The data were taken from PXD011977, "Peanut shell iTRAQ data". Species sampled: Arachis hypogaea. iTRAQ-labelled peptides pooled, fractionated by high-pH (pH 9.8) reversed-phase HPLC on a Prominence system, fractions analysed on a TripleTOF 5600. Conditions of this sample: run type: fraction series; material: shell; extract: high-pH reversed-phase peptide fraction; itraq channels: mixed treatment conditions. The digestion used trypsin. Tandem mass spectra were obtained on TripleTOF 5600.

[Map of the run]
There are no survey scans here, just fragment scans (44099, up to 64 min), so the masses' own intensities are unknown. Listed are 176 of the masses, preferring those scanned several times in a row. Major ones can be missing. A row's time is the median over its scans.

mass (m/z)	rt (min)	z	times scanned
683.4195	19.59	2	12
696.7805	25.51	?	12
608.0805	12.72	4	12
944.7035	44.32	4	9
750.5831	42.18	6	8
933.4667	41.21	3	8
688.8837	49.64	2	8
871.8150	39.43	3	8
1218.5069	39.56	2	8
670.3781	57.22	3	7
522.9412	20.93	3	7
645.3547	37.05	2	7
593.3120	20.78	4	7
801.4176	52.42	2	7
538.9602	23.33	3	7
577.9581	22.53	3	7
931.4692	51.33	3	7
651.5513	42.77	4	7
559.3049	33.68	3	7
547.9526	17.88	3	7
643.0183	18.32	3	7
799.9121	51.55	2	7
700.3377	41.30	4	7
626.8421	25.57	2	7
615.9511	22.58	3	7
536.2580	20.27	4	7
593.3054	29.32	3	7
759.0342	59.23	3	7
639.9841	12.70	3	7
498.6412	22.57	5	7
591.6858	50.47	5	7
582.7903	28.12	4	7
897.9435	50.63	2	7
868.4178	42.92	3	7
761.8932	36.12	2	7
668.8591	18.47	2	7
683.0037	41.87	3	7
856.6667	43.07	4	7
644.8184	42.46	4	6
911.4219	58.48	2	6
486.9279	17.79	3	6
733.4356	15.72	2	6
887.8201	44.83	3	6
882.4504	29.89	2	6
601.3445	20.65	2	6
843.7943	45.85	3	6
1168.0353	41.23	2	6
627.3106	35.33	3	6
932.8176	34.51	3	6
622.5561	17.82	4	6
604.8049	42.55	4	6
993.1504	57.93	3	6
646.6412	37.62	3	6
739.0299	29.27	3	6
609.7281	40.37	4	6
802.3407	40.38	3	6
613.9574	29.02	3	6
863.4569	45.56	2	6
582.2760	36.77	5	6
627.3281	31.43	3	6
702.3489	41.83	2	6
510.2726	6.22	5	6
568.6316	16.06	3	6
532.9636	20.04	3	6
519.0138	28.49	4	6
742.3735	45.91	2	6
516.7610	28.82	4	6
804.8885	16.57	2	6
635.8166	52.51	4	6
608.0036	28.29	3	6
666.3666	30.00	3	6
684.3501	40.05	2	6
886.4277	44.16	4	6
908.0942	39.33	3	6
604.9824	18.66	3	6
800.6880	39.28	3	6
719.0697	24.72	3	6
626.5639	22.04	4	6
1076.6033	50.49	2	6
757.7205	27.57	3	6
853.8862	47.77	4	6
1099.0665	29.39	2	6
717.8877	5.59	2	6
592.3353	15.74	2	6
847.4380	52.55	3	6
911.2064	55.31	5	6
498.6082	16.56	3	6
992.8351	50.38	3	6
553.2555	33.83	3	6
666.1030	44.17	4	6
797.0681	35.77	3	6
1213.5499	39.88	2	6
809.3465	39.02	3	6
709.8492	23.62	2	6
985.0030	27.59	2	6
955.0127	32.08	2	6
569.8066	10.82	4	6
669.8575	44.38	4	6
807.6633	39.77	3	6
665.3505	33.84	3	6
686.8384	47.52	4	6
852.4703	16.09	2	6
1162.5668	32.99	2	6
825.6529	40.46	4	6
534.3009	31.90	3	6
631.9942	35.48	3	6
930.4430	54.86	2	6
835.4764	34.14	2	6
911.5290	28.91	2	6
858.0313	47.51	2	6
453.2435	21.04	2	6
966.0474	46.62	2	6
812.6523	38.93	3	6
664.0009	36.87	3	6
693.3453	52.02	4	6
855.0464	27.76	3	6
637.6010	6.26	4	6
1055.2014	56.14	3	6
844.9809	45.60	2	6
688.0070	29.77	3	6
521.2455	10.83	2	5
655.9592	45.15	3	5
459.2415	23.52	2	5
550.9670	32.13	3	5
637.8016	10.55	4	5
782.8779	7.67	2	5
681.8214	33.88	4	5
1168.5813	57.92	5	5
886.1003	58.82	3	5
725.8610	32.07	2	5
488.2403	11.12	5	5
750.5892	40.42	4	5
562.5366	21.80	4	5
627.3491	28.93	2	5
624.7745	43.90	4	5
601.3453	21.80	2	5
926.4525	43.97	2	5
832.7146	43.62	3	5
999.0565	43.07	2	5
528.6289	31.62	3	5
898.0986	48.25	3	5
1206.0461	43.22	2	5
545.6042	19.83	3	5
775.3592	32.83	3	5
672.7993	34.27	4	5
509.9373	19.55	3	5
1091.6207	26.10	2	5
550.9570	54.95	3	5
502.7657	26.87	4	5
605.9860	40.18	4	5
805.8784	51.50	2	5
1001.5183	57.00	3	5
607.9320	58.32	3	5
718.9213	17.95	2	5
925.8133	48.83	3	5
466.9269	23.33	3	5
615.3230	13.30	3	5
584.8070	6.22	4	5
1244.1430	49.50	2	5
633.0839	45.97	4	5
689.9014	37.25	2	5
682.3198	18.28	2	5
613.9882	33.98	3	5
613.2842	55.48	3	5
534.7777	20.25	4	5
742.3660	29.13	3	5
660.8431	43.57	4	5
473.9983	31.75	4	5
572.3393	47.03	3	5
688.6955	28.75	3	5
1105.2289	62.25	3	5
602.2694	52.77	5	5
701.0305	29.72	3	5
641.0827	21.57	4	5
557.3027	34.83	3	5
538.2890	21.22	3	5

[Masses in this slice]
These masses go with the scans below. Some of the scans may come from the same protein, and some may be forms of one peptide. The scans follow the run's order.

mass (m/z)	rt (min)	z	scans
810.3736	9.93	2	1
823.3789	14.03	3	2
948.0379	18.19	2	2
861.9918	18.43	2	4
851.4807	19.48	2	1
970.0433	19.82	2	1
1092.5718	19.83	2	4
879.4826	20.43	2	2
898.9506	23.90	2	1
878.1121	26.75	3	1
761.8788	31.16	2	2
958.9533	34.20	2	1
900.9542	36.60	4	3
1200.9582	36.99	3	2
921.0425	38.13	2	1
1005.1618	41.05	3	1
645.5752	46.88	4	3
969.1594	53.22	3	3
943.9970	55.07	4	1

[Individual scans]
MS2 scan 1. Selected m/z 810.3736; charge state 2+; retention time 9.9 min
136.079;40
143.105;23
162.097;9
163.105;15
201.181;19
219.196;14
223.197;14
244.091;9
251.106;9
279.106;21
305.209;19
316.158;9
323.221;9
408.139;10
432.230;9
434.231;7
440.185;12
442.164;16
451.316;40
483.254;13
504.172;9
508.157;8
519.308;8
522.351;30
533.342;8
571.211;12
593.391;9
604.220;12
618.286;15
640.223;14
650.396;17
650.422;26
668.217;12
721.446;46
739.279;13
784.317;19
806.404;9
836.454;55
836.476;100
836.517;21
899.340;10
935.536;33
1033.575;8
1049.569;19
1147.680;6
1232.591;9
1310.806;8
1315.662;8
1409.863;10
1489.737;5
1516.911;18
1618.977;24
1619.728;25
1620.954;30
Top hit: YDYENVDAGAAK[+304.2054] - 99%
Fragment assignments:
451.316 y1 +K[+304.2054]
522.351 y2 +A
593.391 y3 +A
650.422 y4 +G
721.446 y5 +A
836.476 y6 +D
935.536 y7 +V
1049.569 y8 +N
442.164 b3 +YDY
571.211 b4 +E
784.317 b6 +NV
899.340 b7 +D
668.217 b5-NH3
251.106 a2
244.091 internal EN
408.139 internal DYE
136.079 imm. Y

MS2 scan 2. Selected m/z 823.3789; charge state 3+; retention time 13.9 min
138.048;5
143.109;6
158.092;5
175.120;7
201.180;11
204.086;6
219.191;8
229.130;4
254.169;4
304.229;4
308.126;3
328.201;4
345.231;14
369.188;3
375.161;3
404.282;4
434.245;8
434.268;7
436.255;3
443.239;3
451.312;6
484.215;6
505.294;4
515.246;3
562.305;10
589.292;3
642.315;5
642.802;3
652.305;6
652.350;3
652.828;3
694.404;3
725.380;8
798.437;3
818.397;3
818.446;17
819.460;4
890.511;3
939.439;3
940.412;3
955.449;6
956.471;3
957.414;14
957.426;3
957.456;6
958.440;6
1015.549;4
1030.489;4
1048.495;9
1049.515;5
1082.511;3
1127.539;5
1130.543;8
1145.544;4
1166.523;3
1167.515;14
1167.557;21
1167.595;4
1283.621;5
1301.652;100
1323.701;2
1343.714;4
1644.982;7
Top hit: [+304.2054]-EAGYTEPDPRDDLSGTDVAR - 90%
Fragment assignments:
175.120 y1 +R
345.231 y3 +VA
818.446 y8
1048.495 y10 +DD
1301.652 y12 +PR
505.294 b2 +[+304.2054]-EA
725.380 b4 +GY
1167.557 b8
158.092 y1-NH3
229.130 y2-NH3
328.201 y3-NH3
1030.489 y10-H2O
1283.621 y12-H2O
642.315 y12-H2O²⁺
369.188 internal DPR
484.215 internal DPRD

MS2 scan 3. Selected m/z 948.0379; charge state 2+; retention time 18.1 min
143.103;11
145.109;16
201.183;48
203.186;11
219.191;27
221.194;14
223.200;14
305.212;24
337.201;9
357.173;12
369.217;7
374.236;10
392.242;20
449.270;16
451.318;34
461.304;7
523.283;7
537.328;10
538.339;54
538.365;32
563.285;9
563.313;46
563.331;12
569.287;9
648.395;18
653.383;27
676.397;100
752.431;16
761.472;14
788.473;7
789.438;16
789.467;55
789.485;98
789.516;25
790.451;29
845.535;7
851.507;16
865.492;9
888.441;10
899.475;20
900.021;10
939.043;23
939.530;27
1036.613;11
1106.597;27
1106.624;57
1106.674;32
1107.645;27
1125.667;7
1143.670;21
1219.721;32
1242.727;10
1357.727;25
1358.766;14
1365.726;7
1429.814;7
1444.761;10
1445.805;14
Top hit: [+304.2054]-SGNILPGTVVDSK[+304.2054] - 99%
Fragment assignments:
451.318 y1 +K[+304.2054]
653.383 y3 +DS
752.431 y4 +V
851.507 y5 +V
1106.624 y8 +PGT
1219.721 y9 +L
392.242 b1 +[+304.2054]-S
449.270 b2 +G
563.313 b3 +N
676.397 b4 +I
789.485 b5 +L
1143.670 b9
1242.727 b10 +V
1429.814 y11-NH3
1125.667 b9-H2O
648.395 a4
939.043 prec-H2O²⁺
939.530 prec-NH3²⁺
369.217 internal LPGT
305.212 intact tag

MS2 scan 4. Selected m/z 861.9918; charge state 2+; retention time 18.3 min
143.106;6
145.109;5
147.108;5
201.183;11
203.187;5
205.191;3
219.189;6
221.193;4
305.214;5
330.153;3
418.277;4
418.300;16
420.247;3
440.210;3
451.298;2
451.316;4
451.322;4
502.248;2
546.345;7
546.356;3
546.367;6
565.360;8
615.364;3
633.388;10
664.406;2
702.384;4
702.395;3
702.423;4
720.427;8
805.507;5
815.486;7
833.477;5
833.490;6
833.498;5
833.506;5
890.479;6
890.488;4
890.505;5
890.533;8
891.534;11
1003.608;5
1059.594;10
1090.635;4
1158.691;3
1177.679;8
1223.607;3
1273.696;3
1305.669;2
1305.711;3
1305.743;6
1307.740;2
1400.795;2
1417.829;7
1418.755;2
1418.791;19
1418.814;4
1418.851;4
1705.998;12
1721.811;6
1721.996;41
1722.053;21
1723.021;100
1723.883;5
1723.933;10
Top hit: [+304.2054]-LQSSLPEVNK[+304.2054] - 99%
Fragment assignments:
451.316 y1 +K[+304.2054]
565.360 y2 +N
890.533 y5 +PEV
1003.608 y6 +L
1090.635 y7 +S
1177.679 y8 +S
1305.743 y9 +Q
418.300 b1 +[+304.2054]-L
546.356 b2 +Q
633.388 b3 +S
720.427 b4 +S
833.506 b5 +L
1059.594 b7 +PE
702.395 b4-H2O
815.486 b5-H2O
805.507 a5
1723.021 prec
305.214 intact tag

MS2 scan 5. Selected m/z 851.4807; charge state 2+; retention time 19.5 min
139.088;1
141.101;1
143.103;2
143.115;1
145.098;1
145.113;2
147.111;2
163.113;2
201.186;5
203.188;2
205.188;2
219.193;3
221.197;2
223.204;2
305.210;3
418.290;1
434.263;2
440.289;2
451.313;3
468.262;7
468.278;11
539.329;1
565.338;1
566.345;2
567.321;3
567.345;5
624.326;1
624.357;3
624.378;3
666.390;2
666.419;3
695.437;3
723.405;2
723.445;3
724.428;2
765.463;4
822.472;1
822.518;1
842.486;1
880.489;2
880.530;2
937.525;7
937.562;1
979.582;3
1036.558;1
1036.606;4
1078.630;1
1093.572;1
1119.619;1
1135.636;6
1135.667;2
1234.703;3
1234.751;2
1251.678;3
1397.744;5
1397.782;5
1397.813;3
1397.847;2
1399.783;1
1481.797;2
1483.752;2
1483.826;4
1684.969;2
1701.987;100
Top hit: [+304.2054]-YVGVVDVTNK[+304.2054] - 99%
Fragment assignments:
451.313 y1 +K[+304.2054]
666.419 y3 +TN
765.463 y4 +V
880.489 y5 +D
979.582 y6 +V
1078.630 y7 +V
1135.667 y8 +G
1234.751 y9 +V
468.278 b1 +[+304.2054]-Y
567.345 b2 +V
624.357 b3 +G
723.445 b4 +V
822.518 b5 +V
937.525 b6 +D
1036.606 b7 +V
1251.678 b9 +TN
1119.619 b8-H2O
440.289 a1
695.437 a4
842.486 prec-H2O²⁺

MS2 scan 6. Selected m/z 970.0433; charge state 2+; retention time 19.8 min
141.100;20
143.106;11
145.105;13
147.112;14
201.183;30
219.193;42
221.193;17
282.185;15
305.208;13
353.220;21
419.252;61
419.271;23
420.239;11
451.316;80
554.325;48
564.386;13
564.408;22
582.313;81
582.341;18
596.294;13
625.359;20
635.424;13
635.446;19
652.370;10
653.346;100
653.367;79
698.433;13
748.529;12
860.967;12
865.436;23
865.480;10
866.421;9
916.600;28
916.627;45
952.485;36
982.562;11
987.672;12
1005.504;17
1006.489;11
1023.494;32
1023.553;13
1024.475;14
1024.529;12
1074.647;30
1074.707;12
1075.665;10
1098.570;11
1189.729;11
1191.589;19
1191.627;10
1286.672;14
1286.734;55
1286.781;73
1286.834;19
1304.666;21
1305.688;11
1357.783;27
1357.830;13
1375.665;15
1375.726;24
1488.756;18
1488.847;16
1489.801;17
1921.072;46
Top hit: [+304.2054]-NYAPDSAPALAIK[+304.2054] - 99%
Fragment assignments:
451.316 y1 +K[+304.2054]
564.408 y2 +I
635.446 y3 +A
748.529 y4 +L
916.600 y6 +PA
1189.729 y9 +DSA
1286.781 y10 +P
1357.783 y11 +A
419.252 b1 +[+304.2054]-N
582.313 b2 +Y
653.346 b3 +A
865.436 b5 +PD
952.485 b6 +S
1023.494 b7 +A
1191.589 b9 +PA
1304.666 b10 +L
1375.726 b11 +A
1005.504 b7-H2O
1006.489 b7-NH3
1286.672 b10-H2O
554.325 a2
625.359 a3

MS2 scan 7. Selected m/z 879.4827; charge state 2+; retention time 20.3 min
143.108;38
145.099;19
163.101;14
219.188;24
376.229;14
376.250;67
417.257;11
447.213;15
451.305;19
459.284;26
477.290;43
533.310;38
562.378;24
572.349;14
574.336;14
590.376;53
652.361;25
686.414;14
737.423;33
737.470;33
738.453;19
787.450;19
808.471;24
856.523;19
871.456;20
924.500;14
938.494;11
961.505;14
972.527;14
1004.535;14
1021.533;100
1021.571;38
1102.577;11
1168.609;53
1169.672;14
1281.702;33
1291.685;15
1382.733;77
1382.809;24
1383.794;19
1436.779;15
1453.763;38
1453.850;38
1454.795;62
Top hit: [+304.2054]-ATIFPHNVGLGATR - 99%
Fragment assignments:
574.336 y6
787.450 y8 +NV
924.500 y9 +H
1021.571 y10 +P
1168.609 y11 +F
1281.702 y12 +I
1382.733 y13 +T
376.250 b1 +[+304.2054]-A
477.290 b2 +T
590.376 b3 +I
1004.535 y10-NH3
459.284 b2-H2O
562.378 a3

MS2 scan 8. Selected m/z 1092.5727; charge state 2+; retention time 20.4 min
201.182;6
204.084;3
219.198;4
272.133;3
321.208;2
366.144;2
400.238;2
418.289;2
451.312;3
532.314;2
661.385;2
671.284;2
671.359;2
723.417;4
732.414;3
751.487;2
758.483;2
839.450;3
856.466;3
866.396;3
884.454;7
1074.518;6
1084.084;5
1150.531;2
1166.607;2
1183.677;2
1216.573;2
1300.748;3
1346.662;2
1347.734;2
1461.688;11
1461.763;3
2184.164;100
Top hit: none found

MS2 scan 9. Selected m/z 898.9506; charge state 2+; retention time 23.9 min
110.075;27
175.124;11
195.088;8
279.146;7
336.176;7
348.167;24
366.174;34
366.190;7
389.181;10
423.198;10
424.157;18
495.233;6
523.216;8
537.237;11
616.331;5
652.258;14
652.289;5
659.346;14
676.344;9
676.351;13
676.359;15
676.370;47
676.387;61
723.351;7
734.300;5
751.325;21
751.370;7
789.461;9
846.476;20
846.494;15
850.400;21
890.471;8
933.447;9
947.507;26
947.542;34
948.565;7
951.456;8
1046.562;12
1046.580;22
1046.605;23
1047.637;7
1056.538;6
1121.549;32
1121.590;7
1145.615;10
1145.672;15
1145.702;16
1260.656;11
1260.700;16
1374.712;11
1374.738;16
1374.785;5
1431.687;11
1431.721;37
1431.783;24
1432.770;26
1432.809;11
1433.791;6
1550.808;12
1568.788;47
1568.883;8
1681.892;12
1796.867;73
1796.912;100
Top hit: DIHGNDVVTGIPYQIR - 99%
Fragment assignments:
676.370 y5
789.461 y6 +I
846.476 y7 +G
947.542 y8 +T
1046.605 y9 +V
1145.672 y10 +V
1260.700 y11 +D
1374.738 y12 +N
1431.783 y13 +G
1568.788 y14 +H
1681.892 y15 +I
366.174 b3 +DIH
423.198 b4 +G
537.237 b5 +N
652.258 b6 +D
751.325 b7 +V
850.400 b8 +V
951.456 b9 +T
1121.549 b11 +GI
659.346 y5-NH3
1550.808 y14-H2O
348.167 b3-H2O
734.300 b7-NH3
933.447 b9-H2O
890.471 prec-NH3²⁺
1796.912 prec
195.088 internal HG
389.181 internal PYQ
424.157 internal HGND

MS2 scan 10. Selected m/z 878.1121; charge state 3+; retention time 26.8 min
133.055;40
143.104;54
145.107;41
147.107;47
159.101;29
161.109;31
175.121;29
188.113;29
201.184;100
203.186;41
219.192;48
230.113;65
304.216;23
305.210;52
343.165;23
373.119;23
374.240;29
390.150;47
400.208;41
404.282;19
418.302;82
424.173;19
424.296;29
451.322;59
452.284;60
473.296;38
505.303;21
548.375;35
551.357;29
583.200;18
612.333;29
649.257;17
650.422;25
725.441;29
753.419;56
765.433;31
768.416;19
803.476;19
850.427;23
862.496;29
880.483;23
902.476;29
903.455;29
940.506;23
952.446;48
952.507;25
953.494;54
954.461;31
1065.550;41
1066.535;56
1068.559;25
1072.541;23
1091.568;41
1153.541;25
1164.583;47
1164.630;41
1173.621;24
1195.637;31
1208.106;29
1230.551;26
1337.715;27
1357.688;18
Top hit: [+304.2054]-FVSDVGRFPVAGSEDDAQK[+304.2054] - 90%
Fragment assignments:
451.322 y1 +K[+304.2054]
650.422 y3 +AQ
765.433 y4 +D
880.483 y5 +D
940.506 y15²⁺
452.284 b1 +[+304.2054]-F
551.357 b2 +V
753.419 b4 +SD
1091.568 b18²⁺
1195.637 b8-NH3
424.296 a1

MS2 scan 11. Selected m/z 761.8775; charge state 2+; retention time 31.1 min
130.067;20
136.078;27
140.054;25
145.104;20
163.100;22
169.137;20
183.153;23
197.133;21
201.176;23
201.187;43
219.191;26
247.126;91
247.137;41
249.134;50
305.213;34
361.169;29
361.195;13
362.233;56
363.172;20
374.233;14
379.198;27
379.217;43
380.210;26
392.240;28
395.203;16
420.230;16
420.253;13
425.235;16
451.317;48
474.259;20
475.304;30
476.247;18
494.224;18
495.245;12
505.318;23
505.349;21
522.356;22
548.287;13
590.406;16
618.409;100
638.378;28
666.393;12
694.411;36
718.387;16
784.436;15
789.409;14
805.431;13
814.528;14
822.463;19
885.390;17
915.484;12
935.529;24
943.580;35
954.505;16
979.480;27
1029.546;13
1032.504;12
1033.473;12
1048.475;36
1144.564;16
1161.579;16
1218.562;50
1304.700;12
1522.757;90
Top hit: [+304.2054]-GLYIYDDGFR - 90%
Fragment assignments:
1048.475 y8
1161.579 y9 +L
362.233 b1 +[+304.2054]-G
638.378 b3 +LY
1029.546 b6 +IYD
1144.564 b7 +D
361.195 y3-H2O
136.078 imm. Y
305.213 intact tag

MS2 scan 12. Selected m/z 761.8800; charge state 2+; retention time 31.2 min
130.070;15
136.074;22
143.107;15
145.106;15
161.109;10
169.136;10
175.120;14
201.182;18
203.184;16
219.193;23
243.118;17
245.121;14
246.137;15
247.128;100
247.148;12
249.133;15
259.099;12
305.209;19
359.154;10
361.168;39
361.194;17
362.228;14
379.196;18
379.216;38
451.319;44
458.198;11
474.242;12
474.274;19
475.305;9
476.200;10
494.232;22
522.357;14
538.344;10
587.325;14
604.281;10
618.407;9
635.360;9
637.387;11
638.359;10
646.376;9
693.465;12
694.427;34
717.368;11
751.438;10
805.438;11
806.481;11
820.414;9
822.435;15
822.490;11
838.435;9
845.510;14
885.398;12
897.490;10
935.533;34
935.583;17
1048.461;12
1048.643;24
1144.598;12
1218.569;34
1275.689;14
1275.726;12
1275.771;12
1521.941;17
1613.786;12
Top hit: [+304.2054]-GLYIYDDGFR - 90%
Fragment assignments:
175.120 y1 +R
379.216 y3 +GF
494.232 y4 +D
885.398 y7 +IYD
1048.461 y8 +Y
362.228 b1 +[+304.2054]-G
1144.598 b7
361.194 y3-H2O
136.074 imm. Y
305.209 intact tag

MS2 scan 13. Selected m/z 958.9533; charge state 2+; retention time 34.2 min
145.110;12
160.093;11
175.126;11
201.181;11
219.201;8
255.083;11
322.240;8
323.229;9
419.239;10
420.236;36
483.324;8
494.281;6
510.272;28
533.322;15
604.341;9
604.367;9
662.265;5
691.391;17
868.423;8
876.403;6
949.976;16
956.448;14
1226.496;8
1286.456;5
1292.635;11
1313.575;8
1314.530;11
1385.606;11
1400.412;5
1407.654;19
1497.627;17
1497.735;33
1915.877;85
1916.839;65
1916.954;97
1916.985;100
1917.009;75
Top hit: [+304.2054]-DIASAAESGWDFSTR - 90%
Fragment assignments:
510.272 y4
1313.575 y12
420.236 b1 +[+304.2054]-D
533.322 b2 +I
604.367 b3 +A
691.391 b4 +S
1292.635 b10
1407.654 b11 +D
949.976 prec-H2O²⁺

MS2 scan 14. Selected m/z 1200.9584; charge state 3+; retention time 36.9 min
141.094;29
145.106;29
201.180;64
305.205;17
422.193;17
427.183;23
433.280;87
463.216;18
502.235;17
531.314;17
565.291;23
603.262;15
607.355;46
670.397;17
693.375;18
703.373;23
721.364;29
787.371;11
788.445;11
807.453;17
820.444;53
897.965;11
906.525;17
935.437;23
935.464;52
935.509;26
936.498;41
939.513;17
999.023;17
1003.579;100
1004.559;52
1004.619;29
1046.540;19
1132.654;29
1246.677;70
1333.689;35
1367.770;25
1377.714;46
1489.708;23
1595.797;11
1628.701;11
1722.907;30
Top hit: [+304.2054]-QNSSVDK[+304.2054]PEEATTVEMNEPVSLTFALR - 90%
Fragment assignments:
607.355 y5
906.525 y8 +VSL
1003.579 y9 +P
1132.654 y10 +E
1246.677 y11 +N
1377.714 y12 +M
1333.689 y21²⁺
721.364 b4
820.444 b5 +V
935.464 b6 +D
1367.770 b7 +K[+304.2054]
1722.907 b10 +PEE
1489.708 y13-NH3
703.373 b4-H2O
788.445 b9-H2O²⁺
427.183 internal PEEA

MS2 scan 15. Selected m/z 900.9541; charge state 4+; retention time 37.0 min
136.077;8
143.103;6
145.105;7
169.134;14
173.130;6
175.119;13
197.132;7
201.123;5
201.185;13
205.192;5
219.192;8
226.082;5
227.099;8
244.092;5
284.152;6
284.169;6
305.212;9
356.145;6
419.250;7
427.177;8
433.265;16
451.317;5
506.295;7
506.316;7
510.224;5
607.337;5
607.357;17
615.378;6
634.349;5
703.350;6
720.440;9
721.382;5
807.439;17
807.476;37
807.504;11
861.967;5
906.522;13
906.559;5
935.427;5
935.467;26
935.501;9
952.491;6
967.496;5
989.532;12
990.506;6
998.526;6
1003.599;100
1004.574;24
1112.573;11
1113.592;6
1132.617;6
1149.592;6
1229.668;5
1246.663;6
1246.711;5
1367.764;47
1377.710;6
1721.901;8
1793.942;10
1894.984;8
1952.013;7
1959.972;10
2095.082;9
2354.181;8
The same neutral mass as scan 14, in a different charge state and at about the same time. The peaks in common include scan 14's b6, b7, y5, y9, y11 and y12.
Top hit: [+304.2054]-QNSSVDK[+304.2054]PEEATTVEMNEPVSLTFALR - 99%
Fragment assignments:
175.119 y1 +R
506.316 y4 +FAL
607.357 y5 +T
720.440 y6 +L
807.476 y7 +S
906.559 y8 +V
1003.599 y9 +P
1132.617 y10 +E
1246.663 y11 +N
1377.710 y12 +M
433.265 b1 +[+304.2054]-Q
634.349 b3 +NS
721.382 b4 +S
935.467 b6 +VD
1367.764 b7 +K[+304.2054]
861.967 b10²⁺ +PEE
1793.942 b11 +A
1894.984 b12 +T
998.526 b13²⁺ +T
2095.082 b14 +V
1112.573 b15²⁺ +E
1229.668 y11-NH3
989.532 b13-H2O²⁺
173.130 internal TV-CO
201.123 internal TV
226.082 internal NE-H2O
244.092 internal NE
356.145 internal PEE
305.212 intact tag

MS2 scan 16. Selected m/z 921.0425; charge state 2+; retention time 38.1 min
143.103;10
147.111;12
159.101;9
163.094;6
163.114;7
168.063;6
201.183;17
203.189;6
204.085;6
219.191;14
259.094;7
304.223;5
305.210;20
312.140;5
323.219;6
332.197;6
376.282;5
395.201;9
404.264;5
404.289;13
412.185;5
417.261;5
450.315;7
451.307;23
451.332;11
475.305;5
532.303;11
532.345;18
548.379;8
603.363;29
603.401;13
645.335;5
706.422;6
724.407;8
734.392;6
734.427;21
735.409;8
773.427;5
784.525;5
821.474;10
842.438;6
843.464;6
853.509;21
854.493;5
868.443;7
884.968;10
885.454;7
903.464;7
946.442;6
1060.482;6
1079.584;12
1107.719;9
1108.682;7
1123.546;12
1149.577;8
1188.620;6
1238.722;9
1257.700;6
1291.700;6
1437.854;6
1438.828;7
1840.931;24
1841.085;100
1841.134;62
Top hit: [+304.2054]-VQAMPTFVLVK[+304.2054] - 90%
Fragment assignments:
1107.719 y7
1437.854 y10 +QAM
404.289 b1 +[+304.2054]-V
532.345 b2 +Q
734.427 b4 +AM
1079.584 b7 +PTF
376.282 a1
1841.134 prec

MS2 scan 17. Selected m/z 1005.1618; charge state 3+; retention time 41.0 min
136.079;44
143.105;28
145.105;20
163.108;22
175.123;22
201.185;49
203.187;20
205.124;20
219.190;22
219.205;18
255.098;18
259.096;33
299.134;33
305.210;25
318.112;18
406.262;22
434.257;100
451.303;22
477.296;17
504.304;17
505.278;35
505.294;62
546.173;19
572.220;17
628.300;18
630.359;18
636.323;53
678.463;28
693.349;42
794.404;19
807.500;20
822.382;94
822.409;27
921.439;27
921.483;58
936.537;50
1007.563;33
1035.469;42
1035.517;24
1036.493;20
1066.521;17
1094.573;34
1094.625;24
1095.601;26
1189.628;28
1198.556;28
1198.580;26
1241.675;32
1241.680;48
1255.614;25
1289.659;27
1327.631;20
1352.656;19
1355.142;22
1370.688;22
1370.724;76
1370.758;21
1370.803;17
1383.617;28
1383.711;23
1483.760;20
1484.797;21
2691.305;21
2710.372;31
Top hit: [+304.2054]-EAMGEVNYGAGFIEFSAEEAK[+304.2054]R - 99%
Fragment assignments:
678.463 y3 +AK[+304.2054]R
807.500 y4 +E
936.537 y5 +E
1007.563 y6 +A
1094.625 y7 +S
1241.680 y8 +F
1370.724 y9 +E
434.257 b1 +[+304.2054]-E
505.294 b2 +A
636.323 b3 +M
693.349 b4 +G
822.409 b5 +E
921.483 b6 +V
1035.517 b7 +N
1198.580 b8 +Y
1255.614 b9 +G
406.262 a1
477.296 a2
794.404 a5
259.096 internal EE
318.112 internal MGE
136.079 imm. Y

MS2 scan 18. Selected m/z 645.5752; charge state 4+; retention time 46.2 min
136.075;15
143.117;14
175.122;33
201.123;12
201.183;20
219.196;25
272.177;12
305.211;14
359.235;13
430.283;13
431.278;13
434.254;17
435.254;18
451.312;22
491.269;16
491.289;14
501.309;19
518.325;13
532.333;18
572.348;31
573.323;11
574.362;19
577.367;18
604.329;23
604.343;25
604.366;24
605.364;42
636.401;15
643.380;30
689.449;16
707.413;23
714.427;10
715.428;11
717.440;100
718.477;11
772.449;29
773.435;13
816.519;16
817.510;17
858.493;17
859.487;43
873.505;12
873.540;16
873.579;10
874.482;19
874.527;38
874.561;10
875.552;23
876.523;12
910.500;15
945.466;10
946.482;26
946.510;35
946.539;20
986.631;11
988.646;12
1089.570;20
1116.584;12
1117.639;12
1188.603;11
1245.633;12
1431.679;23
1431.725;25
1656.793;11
Top hit: no confident match

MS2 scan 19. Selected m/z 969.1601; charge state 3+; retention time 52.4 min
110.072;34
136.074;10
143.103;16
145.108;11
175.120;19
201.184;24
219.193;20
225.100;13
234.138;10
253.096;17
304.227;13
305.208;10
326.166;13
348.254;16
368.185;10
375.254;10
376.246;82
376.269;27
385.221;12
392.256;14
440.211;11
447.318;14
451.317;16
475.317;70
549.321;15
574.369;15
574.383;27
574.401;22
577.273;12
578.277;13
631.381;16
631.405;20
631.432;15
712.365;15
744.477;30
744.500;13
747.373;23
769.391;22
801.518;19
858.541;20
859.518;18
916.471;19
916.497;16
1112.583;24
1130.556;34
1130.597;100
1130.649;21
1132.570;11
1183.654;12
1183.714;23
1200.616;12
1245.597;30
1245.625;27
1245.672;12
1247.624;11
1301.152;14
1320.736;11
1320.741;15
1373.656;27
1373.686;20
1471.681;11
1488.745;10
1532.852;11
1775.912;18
Top hit: [+304.2054]-AVVGIGGPLDHPDQN[+0.9840]TLFGYFNIR - 99%
Fragment assignments:
175.120 y1 +R
549.321 y4 +FNI
712.365 y5 +Y
769.391 y6 +G
916.471 y7 +F
1130.597 y9 +TL
1245.625 y10 +N[+0.9840]
1373.686 y11 +Q
376.246 b1 +[+304.2054]-A
475.317 b2 +V
574.383 b3 +V
631.405 b4 +G
744.500 b5 +I
801.518 b6 +G
858.541 b7 +G
1183.714 b10 +PLD
1320.741 b11 +H
1532.852 b13 +PD
1775.912 b15 +QN[+0.9840]
385.221 y3-NH3
1112.583 y9-H2O
1471.681 y12-NH3
1301.152 b22-NH3²⁺
348.254 a1
447.318 a2
110.072 imm. H
136.074 imm. Y

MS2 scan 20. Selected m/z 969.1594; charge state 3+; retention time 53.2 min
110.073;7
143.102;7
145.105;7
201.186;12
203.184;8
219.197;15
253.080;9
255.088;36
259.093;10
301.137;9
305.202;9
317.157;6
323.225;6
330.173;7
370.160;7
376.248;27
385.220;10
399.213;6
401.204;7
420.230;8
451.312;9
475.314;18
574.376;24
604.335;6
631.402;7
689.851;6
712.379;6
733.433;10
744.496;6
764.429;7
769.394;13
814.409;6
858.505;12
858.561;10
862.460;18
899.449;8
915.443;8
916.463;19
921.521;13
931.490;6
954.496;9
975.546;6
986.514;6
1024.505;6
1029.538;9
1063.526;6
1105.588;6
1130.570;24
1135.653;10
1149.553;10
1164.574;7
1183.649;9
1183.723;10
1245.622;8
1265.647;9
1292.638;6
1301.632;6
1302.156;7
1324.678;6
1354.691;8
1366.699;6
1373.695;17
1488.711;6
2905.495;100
Same precursor as scan 19. Shared peaks include that scan's b3, b4, b5, y5, y6, y7, y10 and y11.
Top hit: [+304.2054]-AVVGIGGPLDHPDQN[+0.9840]TLFGYFNIR - 90%
Fragment assignments:
712.379 y5
769.394 y6 +G
916.463 y7 +F
1029.538 y8 +L
1245.622 y10 +N[+0.9840]T
1373.695 y11 +Q
1488.711 y12 +D
1024.505 y17²⁺
1265.647 y23²⁺
376.248 b1 +[+304.2054]-A
475.314 b2 +V
574.376 b3 +V
631.402 b4 +G
744.496 b5 +I
385.220 y3-NH3
899.449 y7-NH3
986.514 b17-H2O²⁺
2905.495 prec
110.073 imm. H

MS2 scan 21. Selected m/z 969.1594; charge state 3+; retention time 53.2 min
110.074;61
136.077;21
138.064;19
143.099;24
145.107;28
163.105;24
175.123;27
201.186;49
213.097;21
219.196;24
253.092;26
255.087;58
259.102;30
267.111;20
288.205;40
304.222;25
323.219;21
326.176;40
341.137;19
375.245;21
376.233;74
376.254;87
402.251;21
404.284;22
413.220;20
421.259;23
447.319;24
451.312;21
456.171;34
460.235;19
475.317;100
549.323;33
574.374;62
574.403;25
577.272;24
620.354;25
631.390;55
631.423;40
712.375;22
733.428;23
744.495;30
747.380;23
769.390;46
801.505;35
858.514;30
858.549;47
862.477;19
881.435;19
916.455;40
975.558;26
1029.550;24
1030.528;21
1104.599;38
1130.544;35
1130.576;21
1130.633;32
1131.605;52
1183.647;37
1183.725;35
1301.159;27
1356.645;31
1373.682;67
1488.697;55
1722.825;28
Same precursor as scan 20 and at about the same time. Recurring here: scan 20's b2, b5, y5, y6, y7, y8, y11 and y12.
Top hit: [+304.2054]-AVVGIGGPLDHPDQN[+0.9840]TLFGYFNIR - 70%; or [+304.2054]-AVVGIGGPLDHPDQ[+0.9840]NTLFGYFNIR - 20%
Localization is not certain.
Fragment assignments (top candidate):
288.205 y2 +IR
402.251 y3 +N
549.323 y4 +F
712.375 y5 +Y
769.390 y6 +G
916.455 y7 +F
1029.550 y8 +L
1373.682 y11 +QN[+0.9840]T
1488.697 y12 +D
1722.825 y14 +HP
376.254 b1 +[+304.2054]-A
475.317 b2 +V
744.495 b5 +VGI
801.505 b6 +G
858.549 b7 +G
1356.645 y11-NH3
1301.159 b22-NH3²⁺
447.319 a2
456.171 internal PDQN[+0.9840]
110.074 imm. H
136.077 imm. Y

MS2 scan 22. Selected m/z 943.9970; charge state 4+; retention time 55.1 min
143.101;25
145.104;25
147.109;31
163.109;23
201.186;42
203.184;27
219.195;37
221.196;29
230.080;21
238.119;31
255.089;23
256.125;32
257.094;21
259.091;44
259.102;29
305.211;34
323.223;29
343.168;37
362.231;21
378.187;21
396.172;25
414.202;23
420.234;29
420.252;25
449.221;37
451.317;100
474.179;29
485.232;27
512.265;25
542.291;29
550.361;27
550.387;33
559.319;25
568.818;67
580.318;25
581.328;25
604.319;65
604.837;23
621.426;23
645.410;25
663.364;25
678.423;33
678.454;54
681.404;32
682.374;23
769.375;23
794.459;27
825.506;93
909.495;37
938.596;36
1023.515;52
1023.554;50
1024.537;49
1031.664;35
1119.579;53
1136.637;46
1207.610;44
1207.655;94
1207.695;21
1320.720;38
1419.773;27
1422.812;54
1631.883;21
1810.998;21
Top hit: [+304.2054]-GFATIDNLALVNVEGTGM[+15.9949]AGVPGTASAIFGAVK[+304.2054] - 90%
Fragment assignments:
451.317 y1 +K[+304.2054]
550.387 y2 +V
621.426 y3 +A
678.454 y4 +G
825.506 y5 +F
938.596 y6 +I
1422.812 y12
362.231 b1 +[+304.2054]-G
794.459 b5
909.495 b6 +D
1023.554 b7 +N
1136.637 b8 +L
1207.655 b9 +A
1320.720 b10 +L
663.364 b4-H2O
1119.579 b8-NH3
485.232 internal PGTASA
305.211 intact tag

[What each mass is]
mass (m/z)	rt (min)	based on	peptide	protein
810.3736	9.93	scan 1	YDYENVDAGAAK[+304.2054]	phosphoglucomutase (alpha-D-glucose-1,6-bisphosphate-dependent) (A0A444Z2W0)
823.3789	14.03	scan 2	[+304.2054]-EAGYTEPDPRDDLSGTDVAR	ACT domain-containing protein (A0A445AAT5)
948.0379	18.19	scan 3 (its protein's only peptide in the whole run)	[+304.2054]-SGNILPGTVVDSK[+304.2054]	Protein argonaute (A0A445D151) (rests on one peptide)
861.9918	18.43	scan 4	[+304.2054]-LQSSLPEVNK[+304.2054]	phosphoglucomutase (alpha-D-glucose-1,6-bisphosphate-dependent) (A0A444Z2W0)
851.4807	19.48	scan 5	[+304.2054]-YVGVVDVTNK[+304.2054]	ACT domain-containing protein (A0A445AAT5)
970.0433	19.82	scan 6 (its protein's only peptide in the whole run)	[+304.2054]-NYAPDSAPALAIK[+304.2054]	Photosystem I reaction center subunit III (A0A444ZDN0) (rests on one peptide)
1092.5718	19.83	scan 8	no label	-
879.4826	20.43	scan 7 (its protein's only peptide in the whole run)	[+304.2054]-ATIFPHNVGLGATR	beta-glucosidase (A0A445C4F8) (rests on one peptide)
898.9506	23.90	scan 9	DIHGNDVVTGIPYQIR	Uncharacterized protein (A0A444YYC7)
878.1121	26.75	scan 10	[+304.2054]-FVSDVGRFPVAGSEDDAQK[+304.2054]	E1 ubiquitin-activating enzyme (A0A445C6Y4)
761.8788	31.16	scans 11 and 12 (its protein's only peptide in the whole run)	[+304.2054]-GLYIYDDGFR	Protein transport protein Sec24-like (A0A444YJC7) (rests on one peptide)
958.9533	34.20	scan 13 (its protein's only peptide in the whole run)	[+304.2054]-DIASAAESGWDFSTR	Trehalase (A0A445DAU2) (rests on one peptide)
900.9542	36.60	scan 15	[+304.2054]-QNSSVDK[+304.2054]PEEATTVEMNEPVSLTFALR	DNA sliding clamp PCNA (A0A445CLH1)
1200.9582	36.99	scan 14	[+304.2054]-QNSSVDK[+304.2054]PEEATTVEMNEPVSLTFALR	DNA sliding clamp PCNA (A0A445CLH1)
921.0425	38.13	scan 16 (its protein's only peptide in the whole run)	[+304.2054]-VQAMPTFVLVK[+304.2054]	Thioredoxin domain-containing protein (A0A445DP99) (rests on one peptide)
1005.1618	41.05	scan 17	[+304.2054]-EAMGEVNYGAGFIEFSAEEAK[+304.2054]R	Succinate-semialdehyde dehydrogenase (A0A445CEU3)
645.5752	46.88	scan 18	no label	-
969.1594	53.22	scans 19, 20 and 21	[+304.2054]-AVVGIGGPLDHPDQN[+0.9840]TLFGYFNIR	Uncharacterized protein (A0A444YYC7)
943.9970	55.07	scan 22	[+304.2054]-GFATIDNLALVNVEGTGM[+15.9949]AGVPGTASAIFGAVK[+304.2054]	ACT domain-containing protein (A0A445AAT5)

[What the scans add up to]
- Scans 1 and 4: 2 peptides of phosphoglucomutase (alpha-D-glucose-1,6-bisphosphate-dependent) (Ahy_A05g022320, A0A444Z2W0). These scans cover residues 447-458 and 467-476 of its 582 residues.
- Scans 2, 5 and 22: 3 peptides of ACT domain-containing protein (Ahy_B03g068763, A0A445AAT5). These scans cover residues 416-448, 772-791 and 855-864 of its 932 residues.
- Scans 9, 19, 20 and 21: 2 peptides of Uncharacterized protein (Ahy_B05g074259, A0A444YYC7). These scans cover residues 34-49 and 140-163 of its 231 residues.